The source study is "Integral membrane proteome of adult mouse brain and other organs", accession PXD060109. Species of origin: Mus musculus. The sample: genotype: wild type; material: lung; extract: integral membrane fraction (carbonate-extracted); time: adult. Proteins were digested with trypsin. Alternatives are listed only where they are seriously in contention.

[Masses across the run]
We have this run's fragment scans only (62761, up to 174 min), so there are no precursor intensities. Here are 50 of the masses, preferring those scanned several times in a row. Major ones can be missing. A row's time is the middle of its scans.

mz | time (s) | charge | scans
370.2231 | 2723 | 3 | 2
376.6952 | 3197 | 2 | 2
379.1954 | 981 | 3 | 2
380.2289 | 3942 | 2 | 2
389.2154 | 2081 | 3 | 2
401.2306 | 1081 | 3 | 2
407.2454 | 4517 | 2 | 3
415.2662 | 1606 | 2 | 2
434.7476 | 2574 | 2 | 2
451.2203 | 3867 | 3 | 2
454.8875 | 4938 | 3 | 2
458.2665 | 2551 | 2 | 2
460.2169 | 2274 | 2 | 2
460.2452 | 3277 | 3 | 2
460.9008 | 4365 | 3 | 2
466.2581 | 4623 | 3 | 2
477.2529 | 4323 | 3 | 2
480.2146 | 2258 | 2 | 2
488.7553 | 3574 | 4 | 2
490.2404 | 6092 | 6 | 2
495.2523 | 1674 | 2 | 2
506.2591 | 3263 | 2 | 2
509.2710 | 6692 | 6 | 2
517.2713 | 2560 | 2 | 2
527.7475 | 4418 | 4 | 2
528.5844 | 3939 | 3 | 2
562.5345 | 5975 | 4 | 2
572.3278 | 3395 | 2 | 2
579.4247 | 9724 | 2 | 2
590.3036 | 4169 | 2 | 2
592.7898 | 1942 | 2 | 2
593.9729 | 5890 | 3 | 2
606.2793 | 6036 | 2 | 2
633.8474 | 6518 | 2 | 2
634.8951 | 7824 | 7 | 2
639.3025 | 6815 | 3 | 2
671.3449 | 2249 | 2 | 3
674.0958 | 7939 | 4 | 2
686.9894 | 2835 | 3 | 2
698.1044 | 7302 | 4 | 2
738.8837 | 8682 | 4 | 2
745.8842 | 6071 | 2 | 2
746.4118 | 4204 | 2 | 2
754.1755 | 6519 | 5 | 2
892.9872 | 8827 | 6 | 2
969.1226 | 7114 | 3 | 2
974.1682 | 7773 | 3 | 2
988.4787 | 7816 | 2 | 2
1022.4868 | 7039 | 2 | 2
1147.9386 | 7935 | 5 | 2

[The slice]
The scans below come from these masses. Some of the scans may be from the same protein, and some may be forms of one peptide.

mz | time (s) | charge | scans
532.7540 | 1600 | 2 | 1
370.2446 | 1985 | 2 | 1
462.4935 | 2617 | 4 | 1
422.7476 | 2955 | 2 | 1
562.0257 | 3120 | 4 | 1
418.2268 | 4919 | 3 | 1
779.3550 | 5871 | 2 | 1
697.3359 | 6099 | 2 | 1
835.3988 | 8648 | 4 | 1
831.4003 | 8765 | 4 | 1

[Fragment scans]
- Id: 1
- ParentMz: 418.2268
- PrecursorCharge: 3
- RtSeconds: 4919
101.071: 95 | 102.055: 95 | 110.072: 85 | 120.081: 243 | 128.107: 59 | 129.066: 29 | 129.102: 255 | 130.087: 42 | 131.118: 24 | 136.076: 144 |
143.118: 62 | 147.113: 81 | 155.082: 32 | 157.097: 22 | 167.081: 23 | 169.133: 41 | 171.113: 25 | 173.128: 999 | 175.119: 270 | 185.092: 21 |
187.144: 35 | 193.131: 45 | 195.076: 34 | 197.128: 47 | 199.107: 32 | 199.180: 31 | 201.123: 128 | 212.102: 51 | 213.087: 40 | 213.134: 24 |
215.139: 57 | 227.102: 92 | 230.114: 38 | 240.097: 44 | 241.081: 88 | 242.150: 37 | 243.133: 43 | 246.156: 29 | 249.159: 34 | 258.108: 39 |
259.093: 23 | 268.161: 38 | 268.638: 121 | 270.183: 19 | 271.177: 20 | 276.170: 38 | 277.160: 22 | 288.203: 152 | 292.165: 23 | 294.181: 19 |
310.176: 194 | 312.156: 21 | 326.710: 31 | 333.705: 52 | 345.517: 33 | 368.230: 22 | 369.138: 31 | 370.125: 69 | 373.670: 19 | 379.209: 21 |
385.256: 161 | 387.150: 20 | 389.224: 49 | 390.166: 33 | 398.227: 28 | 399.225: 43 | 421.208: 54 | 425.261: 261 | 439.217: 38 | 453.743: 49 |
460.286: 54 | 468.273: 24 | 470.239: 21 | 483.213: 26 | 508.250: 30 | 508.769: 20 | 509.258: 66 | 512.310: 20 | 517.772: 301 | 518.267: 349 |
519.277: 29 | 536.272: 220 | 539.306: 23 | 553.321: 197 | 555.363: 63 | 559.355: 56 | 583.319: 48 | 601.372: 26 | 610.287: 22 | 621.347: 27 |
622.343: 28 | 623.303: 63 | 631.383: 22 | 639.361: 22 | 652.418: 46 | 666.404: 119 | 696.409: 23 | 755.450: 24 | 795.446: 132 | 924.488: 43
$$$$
What each peak is:
ion	m/z
y1 +R	175.119
y2 +L	288.203
y3 +H	425.261
y3++	213.134
y4 +Q	553.321
y4++	277.160
y5 +L	666.404
y5++	333.705
y6 +E	795.446
y6++	398.227
y7 +E	924.488
y9++ +IQ	583.319
b2 +SI	201.123
y2-NH3	271.177
y6-H2O++	389.224
y7-H2O++	453.743
y8-H2O++	517.772
y8-NH3++	518.267
b3-NH3	312.156
a2	173.128
int(EL-CO)	215.139
int(QE-CO)	230.114
int(QE-H2O)	240.097
int(EE-H2O)	241.081
int(IQ)	242.150
int(EL)	243.133
int(QE)	258.108
int(EE)	259.093
int(QEE-H2O)	369.138
int(LQH)	379.209
int(QEE)	387.150
int(ELQH)	508.250
imm(Q)	101.071
imm(E)	102.055
imm(H)	110.072
Sequence: SIQEELQHLR, probability 99%
Source protein: Plectin (Plec, Q9QXS1)

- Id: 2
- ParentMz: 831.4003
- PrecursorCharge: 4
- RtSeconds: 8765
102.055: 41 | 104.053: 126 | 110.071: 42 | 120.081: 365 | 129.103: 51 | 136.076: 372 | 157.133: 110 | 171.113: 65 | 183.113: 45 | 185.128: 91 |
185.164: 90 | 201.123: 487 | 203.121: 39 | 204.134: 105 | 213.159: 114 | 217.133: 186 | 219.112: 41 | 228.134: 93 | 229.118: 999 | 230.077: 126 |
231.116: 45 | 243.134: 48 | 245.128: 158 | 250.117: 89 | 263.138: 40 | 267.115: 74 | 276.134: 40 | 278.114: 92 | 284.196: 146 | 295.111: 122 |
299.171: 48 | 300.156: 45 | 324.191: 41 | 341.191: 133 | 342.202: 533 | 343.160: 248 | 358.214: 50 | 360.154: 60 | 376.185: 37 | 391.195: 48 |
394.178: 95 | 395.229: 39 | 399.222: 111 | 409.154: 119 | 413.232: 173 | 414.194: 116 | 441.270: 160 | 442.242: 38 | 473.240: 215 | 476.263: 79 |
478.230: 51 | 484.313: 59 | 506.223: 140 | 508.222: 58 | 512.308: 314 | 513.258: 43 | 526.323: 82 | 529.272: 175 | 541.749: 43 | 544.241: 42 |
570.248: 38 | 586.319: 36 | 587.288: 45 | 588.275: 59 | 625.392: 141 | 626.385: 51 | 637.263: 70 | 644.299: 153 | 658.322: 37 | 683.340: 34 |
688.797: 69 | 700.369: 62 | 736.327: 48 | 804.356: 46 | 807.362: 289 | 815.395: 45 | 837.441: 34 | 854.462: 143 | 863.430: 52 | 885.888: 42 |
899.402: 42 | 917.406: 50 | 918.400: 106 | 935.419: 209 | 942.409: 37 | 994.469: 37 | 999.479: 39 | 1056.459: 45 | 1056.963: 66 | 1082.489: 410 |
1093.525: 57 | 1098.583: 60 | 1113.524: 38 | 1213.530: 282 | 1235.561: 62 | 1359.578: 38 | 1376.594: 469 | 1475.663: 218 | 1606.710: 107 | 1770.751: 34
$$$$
What each peak is:
ion	m/z
y2 +GK	204.134
y3 +H	341.191
y4 +T	442.242
y5 +S	529.272
y6 +D	644.299
y7 +Y	807.362
y8 +Q	935.419
y9 +F	1082.489
y9++	541.749
y10 +M	1213.530
y11 +Y	1376.594
y11++	688.797
y12 +V	1475.663
y13 +M	1606.710
y15++ +NY	942.409
y17++ +DL	1056.459
y25+++	994.469
b2 +VE	229.118
b3 +I	342.202
b4 +V	441.270
b5 +A	512.308
b6 +I	625.392
b8 +ND	854.462
b10 +PF	1098.583
y1-H2O	129.103
y8-H2O	917.406
y8-NH3	918.400
y11-NH3	1359.578
b3-H2O	324.191
b8-NH3	837.441
a2	201.123
a5	484.313
int(AI-CO)	157.133
int(VA)	171.113
int(AI)	185.128
int(IV-CO)	185.164
int(MV-CO)	203.121
int(IV)	213.159
int(PF-CO)	217.133
int(IN)	228.134
int(ND)	230.077
int(MV)	231.116
int(EI)	243.134
int(PF)	245.128
int(NY-CO)	250.117
int(VY)	263.138
int(YM-CO)	267.115
int(FQ)	276.134
int(NY)	278.114
int(IVA)	284.196
int(YM)	295.111
int(AIN)	299.171
int(IND)	343.160
int(PFI)	358.214
int(DPF)	360.154
int(FID)	376.185
int(LNY)	391.195
int(YMV)	394.178
int(NYM)	409.154
int(DPFI)	473.240
int(DLNY)	506.223
int(NYMV)	508.222
int(PFIDL)	586.319
int(PFIDLN)	700.369
imm(E)	102.055
imm(M)	104.053
imm(H)	110.071
imm(F)	120.081
imm(Y)	136.076
y17++ 13C	1056.963
Sequence: VEIVAINDPFIDLNYMVYMFQYDSTHGK, probability 99%
Source protein: Glyceraldehyde-3-phosphate dehydrogenase (Gapdh, P16858)

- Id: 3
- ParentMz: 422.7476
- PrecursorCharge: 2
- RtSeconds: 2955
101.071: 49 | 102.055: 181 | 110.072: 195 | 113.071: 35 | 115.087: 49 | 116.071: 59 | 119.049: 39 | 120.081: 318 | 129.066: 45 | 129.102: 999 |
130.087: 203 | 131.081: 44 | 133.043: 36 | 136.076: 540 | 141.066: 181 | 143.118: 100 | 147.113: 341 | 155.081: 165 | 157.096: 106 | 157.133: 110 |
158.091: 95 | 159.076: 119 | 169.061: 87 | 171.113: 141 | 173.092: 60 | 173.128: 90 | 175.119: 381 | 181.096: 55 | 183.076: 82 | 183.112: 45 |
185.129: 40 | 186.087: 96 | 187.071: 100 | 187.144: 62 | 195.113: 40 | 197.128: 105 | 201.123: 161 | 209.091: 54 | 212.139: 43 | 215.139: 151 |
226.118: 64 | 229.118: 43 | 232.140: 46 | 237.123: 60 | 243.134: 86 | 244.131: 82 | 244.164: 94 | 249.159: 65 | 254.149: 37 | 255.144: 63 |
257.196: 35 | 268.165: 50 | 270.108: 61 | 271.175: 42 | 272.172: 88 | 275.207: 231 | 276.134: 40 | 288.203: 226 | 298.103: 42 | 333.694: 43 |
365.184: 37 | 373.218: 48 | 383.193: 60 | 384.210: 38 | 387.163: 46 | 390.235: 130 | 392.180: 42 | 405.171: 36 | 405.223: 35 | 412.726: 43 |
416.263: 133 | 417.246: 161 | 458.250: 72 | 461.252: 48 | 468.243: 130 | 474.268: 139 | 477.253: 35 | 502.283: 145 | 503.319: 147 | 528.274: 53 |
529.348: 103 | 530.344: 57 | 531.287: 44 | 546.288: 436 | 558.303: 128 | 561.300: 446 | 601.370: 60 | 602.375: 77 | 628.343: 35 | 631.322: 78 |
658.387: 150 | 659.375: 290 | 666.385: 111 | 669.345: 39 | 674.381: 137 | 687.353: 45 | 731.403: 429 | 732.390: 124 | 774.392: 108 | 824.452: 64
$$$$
What each peak is:
ion	m/z
y1 +R	175.119
y2 +P	272.172
y3 +T	373.218
y4 +T	474.268
y5 +S	561.300
y6 +L	674.381
y7 +G	731.403
b2 +LG	171.113
y1-NH3	158.091
y2-NH3	255.144
a2	143.118
Sequence: LGLSTTPR, probability 99%
Source protein: Ras and Rab interactor 3 (Rin3, P59729)

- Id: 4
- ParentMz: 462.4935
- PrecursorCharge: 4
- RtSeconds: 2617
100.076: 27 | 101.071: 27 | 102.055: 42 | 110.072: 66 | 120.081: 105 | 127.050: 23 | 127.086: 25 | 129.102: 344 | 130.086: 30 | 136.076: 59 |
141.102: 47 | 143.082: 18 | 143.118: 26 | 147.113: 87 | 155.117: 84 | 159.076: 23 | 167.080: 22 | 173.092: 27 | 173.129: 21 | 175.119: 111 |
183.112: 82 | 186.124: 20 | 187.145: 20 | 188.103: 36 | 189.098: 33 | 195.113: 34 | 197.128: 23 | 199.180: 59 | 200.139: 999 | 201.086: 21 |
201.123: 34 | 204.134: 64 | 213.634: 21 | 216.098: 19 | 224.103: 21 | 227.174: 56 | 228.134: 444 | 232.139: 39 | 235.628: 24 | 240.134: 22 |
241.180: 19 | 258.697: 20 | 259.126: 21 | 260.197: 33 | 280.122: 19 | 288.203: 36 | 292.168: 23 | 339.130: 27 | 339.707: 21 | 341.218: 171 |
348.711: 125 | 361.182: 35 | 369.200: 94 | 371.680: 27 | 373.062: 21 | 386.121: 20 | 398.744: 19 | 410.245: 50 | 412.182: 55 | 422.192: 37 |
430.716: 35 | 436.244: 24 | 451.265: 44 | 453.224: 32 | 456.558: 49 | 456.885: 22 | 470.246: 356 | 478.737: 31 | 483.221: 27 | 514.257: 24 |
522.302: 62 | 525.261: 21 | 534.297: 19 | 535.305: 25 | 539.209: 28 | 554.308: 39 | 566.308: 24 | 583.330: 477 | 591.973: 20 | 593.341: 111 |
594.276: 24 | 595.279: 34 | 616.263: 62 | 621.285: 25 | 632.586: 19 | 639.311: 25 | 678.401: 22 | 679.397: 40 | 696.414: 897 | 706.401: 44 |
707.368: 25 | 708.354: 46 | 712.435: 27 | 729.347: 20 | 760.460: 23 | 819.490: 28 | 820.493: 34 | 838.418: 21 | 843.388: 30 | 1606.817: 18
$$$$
What each peak is: -
Sequence: no reliable match

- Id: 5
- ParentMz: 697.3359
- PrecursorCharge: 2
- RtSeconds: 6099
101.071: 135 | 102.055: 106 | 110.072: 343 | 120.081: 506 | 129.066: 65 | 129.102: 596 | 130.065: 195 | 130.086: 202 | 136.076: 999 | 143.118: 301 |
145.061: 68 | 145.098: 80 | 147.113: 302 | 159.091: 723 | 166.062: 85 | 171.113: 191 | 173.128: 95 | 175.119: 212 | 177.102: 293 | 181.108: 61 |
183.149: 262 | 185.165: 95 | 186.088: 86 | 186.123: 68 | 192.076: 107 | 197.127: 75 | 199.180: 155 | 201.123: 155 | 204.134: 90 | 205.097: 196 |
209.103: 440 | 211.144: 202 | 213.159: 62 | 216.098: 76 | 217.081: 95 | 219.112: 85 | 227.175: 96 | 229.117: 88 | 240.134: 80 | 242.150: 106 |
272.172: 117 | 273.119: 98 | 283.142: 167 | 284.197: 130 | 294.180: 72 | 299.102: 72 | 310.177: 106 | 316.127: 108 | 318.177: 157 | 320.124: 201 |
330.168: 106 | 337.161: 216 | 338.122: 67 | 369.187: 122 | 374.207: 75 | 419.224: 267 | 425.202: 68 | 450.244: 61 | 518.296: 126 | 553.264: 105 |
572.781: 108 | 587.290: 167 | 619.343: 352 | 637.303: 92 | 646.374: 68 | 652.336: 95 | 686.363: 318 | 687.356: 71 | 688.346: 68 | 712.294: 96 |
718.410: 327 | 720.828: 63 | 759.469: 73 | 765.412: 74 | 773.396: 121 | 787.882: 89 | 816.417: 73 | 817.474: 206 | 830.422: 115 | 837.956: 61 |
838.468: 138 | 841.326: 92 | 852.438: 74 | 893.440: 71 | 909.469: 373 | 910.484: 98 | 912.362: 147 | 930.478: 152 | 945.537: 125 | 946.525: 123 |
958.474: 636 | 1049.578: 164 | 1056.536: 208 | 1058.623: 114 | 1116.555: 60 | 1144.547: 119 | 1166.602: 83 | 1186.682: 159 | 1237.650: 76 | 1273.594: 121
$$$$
What each peak is:
ion	m/z
y1 +K	147.113
y2 +Y	310.177
y3 +D	425.202
y4 +Q	553.264
y5 +V	652.336
y6 +L	765.412
y7 +S	852.438
y8 +G	909.469
y9 +F	1056.536
y1-H2O	129.102
y1-NH3	130.086
y6-H2O++	374.207
b3-H2O	320.124
imm(Q)	101.071
imm(F)	120.081
imm(Y)	136.076
Sequence: SSYFGSLVQDYK, probability 99%
Source protein: Ras and Rab interactor 3 (Rin3, P59729)
Likely also present: AHQLWLSVEALK (2+), giving b2 209.103, b3 337.161, b4 450.244, y6 646.374, y8 945.537, y9 1058.623, y10 1186.682

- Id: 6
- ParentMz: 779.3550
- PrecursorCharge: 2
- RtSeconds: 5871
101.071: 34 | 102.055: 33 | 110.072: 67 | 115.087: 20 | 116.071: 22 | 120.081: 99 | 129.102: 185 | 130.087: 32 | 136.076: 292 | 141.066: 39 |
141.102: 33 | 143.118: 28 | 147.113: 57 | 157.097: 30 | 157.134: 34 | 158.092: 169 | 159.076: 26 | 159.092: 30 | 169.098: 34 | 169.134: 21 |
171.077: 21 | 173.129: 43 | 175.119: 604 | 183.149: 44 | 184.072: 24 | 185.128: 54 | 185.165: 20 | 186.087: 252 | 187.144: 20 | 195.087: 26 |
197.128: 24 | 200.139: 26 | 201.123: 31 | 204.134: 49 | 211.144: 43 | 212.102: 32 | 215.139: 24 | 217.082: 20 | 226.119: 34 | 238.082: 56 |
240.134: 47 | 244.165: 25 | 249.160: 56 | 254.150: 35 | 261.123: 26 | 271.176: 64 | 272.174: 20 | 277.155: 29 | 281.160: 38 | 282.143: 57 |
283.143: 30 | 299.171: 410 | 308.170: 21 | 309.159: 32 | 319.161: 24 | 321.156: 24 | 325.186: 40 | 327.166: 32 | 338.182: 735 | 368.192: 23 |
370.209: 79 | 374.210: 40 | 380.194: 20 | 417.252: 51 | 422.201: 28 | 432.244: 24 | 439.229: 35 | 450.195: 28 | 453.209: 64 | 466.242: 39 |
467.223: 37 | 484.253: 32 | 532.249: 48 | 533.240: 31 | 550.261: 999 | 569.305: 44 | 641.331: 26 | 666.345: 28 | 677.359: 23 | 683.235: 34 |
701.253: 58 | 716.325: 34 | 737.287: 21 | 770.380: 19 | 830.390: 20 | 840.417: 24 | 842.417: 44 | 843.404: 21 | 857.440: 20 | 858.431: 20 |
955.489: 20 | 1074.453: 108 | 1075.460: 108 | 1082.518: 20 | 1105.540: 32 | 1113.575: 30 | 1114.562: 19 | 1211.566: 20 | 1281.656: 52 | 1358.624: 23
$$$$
What each peak is: -
Sequence: none found

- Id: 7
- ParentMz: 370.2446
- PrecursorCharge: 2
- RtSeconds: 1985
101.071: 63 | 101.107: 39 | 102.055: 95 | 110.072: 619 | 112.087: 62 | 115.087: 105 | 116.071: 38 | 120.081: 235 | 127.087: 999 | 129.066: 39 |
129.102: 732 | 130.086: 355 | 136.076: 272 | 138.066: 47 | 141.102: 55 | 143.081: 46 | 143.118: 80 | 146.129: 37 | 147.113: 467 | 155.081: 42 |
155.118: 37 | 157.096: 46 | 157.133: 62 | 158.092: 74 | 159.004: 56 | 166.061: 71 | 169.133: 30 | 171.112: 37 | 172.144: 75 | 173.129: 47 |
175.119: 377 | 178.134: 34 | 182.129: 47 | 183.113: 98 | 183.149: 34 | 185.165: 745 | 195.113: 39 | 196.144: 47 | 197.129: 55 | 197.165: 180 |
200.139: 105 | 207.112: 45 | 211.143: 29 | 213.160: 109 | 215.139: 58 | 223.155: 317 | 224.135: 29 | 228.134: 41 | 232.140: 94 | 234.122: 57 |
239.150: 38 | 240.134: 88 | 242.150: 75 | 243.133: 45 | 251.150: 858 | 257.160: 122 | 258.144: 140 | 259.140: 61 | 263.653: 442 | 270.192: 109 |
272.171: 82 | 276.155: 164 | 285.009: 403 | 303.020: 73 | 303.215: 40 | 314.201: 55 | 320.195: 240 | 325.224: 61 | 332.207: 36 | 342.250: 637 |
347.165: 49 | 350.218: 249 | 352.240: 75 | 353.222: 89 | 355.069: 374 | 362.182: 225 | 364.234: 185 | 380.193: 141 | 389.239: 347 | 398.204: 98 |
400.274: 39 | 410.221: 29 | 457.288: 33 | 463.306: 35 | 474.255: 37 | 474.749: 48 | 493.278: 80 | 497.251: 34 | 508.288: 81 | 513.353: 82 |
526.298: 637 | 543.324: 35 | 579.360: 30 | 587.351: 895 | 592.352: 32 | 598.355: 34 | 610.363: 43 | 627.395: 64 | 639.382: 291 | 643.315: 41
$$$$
What each peak is: -
Sequence: no confident match

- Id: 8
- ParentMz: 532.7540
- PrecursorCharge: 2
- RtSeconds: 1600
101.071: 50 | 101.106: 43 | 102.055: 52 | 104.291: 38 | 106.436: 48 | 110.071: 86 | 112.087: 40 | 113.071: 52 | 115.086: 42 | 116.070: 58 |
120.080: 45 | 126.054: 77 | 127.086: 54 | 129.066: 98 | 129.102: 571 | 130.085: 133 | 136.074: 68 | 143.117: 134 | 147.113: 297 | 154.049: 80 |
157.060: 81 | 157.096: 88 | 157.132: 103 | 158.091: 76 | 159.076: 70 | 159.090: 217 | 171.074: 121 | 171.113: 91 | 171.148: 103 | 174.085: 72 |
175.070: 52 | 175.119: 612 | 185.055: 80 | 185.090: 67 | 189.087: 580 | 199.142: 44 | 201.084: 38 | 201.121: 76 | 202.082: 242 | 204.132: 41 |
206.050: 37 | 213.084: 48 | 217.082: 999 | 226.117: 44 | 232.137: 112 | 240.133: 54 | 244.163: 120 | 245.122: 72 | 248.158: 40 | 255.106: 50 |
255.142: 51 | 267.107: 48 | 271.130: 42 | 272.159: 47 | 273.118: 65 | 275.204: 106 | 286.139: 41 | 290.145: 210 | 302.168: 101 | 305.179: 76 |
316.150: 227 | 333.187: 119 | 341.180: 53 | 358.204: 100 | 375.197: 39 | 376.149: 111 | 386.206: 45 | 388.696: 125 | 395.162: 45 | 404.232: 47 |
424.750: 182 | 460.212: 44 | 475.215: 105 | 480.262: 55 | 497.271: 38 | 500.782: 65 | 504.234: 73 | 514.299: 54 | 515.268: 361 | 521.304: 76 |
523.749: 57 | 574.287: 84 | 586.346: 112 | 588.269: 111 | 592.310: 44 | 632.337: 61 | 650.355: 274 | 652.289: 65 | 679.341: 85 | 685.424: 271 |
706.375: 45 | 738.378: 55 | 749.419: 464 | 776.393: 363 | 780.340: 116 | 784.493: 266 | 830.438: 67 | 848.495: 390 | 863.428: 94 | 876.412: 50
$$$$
What each peak is:
ion	m/z
y1 +K	147.113
y2 +P	244.163
y3 +N	358.204
y5 +YA	592.310
y6 +S	679.341
y7 +P	776.393
y7++	388.696
y8 +S	863.428
b2 +NS	202.082
y1-H2O	129.102
y1-NH3	130.085
y3-NH3	341.180
b2-NH3	185.055
a2	174.085
p-H2O++	523.749
imm(K)	101.106
imm(Y)	136.074
Sequence: NSSPSYANPK, probability 99%
Source protein: Raftlin-2 (Rftn2, Q8CHX7)

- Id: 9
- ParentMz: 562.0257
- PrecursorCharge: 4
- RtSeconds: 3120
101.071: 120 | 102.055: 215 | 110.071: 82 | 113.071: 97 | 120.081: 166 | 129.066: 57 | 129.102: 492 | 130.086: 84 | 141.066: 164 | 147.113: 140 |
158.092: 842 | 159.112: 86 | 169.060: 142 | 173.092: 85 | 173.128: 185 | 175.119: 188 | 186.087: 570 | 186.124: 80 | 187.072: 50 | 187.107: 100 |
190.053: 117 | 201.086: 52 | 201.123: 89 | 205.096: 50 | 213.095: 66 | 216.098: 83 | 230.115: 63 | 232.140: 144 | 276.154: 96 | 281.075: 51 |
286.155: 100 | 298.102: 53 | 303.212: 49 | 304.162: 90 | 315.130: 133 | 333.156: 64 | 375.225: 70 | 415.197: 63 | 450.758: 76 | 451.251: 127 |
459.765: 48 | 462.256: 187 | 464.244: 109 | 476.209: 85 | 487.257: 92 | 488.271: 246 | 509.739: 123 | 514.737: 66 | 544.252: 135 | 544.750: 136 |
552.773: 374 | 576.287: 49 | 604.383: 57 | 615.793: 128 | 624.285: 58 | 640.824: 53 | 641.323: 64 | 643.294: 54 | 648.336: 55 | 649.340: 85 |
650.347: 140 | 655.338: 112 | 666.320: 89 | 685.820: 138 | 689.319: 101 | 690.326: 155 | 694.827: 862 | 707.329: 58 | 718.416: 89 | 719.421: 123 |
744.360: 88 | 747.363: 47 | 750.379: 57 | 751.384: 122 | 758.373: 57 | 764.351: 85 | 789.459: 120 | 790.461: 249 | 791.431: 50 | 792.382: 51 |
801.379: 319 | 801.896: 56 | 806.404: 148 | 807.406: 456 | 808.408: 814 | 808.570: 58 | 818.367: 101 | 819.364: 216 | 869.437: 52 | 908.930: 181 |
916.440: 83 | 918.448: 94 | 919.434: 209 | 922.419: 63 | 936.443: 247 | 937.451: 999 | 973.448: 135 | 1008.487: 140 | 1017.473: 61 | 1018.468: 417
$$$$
What each peak is:
ion	m/z
y1 +R	175.119
y8++	464.244
y11++ +STD	615.793
y12++ +T	666.320
y13++ +G	694.827
y14++ +V	744.360
y15++ +N	801.379
y17++ +SQ	908.930
y18++ +E	973.448
b2 +VS	187.107
b7	758.373
b18+++	624.285
y1-NH3	158.092
y13-H2O++	685.820
y15-H2O++	792.382
a2	159.112
imm(Q)	101.071
imm(E)	102.055
imm(H)	110.071
Sequence: VSLESQNVGTSTDRDHSGISR, probability 99%
Source protein: Ras and Rab interactor 3 (Rin3, P59729)

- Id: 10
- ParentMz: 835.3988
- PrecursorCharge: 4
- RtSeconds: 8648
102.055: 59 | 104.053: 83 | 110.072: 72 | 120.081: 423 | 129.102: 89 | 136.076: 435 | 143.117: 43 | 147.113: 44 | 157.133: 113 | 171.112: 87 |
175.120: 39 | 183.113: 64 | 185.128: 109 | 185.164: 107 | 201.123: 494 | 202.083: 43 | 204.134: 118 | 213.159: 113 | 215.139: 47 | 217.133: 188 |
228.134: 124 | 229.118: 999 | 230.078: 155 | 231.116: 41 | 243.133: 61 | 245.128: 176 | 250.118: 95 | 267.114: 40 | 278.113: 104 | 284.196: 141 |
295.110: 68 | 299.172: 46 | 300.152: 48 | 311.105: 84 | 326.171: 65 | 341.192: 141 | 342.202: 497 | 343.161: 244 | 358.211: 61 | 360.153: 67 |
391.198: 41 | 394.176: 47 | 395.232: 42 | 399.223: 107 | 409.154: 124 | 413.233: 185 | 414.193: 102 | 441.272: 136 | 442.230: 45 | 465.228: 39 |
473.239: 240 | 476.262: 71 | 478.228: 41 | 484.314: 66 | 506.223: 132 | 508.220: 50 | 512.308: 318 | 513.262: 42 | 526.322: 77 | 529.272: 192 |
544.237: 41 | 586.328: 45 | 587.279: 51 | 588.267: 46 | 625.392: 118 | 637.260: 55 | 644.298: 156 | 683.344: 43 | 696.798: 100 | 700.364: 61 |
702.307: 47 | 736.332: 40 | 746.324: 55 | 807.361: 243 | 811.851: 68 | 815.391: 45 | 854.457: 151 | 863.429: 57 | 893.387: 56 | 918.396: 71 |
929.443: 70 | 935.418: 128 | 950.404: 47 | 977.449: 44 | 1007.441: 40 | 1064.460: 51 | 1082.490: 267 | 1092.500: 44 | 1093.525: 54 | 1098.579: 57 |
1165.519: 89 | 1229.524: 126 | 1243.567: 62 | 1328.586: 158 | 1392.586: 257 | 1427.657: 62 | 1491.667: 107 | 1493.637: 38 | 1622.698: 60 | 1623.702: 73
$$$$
Against scan 2, the neutral mass is about 15.99 Da heavier. Recurring here: scan 2's b10, y2, y3, y5, y6, y7, y8 and y9. Moved by the same mass, divided by the ion's charge: that scan's y10 to 1229.524, y11 to 1392.586, y11++ to 696.798, y12 to 1491.667, y13 to 1622.698.
What each peak is:
ion	m/z
y1 +K	147.113
y2 +G	204.134
y3 +H	341.192
y5 +ST	529.272
y6 +D	644.298
y7 +Y	807.361
y8 +Q	935.418
y9 +F	1082.490
y10 +M[Oxidation]	1229.524
y11 +Y	1392.586
y11++	696.798
y12 +V	1491.667
y12++	746.324
y13 +M	1622.698
y13++	811.851
y14++ +Y	893.387
y15++ +N	950.404
y17++ +DL	1064.460
b2 +VE	229.118
b3 +I	342.202
b4 +V	441.272
b5 +A	512.308
b6 +I	625.392
b8 +ND	854.457
b10 +PF	1098.579
y1-H2O	129.102
y8-NH3	918.396
y10-CH4SO	1165.519
y11-CH4SO	1328.586
y12-CH4SO	1427.657
a2	201.123
a5	484.314
int(VA-CO)	143.117
int(AI-CO)	157.133
int(VA)	171.112
int(AI)	185.128
int(IV-CO)	185.164
int(ND-CO)	202.083
int(IV)	213.159
int(EI-CO)	215.139
int(PF-CO)	217.133
int(IN)	228.134
int(ND)	230.078
int(MV)	231.116
int(EI)	243.133
int(PF)	245.128
int(NY-CO)	250.118
int(YM-CO)	267.114
int(NY)	278.113
int(IVA)	284.196
int(YM)	295.110
int(AIN)	299.172
int(YM[Oxidation])	311.105
int(IND)	343.161
int(PFI)	358.211
int(DPF)	360.153
int(LNY)	391.198
int(NYM)	409.154
int(DPFI)	473.239
int(DLNY)	506.223
int(NYMV)	508.220
int(PFIDLN)	700.364
imm(E)	102.055
imm(M)	104.053
imm(H)	110.072
imm(F)	120.081
imm(Y)	136.076
y13 13C	1623.702
Sequence: VEIVAINDPFIDLNYMVYM[Oxidation]FQYDSTHGK, probability 99%
Source protein: Glyceraldehyde-3-phosphate dehydrogenase (Gapdh, P16858)

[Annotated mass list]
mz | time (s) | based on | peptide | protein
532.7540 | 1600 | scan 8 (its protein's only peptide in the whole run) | NSSPSYANPK | Rftn2 (rests on one peptide)
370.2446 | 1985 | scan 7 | unassigned | -
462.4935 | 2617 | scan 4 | unassigned | -
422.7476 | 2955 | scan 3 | LGLSTTPR | Rin3
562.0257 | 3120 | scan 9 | VSLESQNVGTSTDRDHSGISR | Rin3
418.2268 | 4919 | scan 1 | SIQEELQHLR | Plec
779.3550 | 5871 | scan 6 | unassigned | -
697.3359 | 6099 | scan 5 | SSYFGSLVQDYK | Rin3
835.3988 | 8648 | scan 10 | VEIVAINDPFIDLNYMVYM[Oxidation]FQYDSTHGK | Gapdh
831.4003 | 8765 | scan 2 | VEIVAINDPFIDLNYMVYMFQYDSTHGK | Gapdh

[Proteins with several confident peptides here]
- Scans 3, 5 and 9: 3 peptides of Ras and Rab interactor 3 (Rin3, P59729). These scans cover residues 35-42, 388-408 and 610-621 of its 980 residues.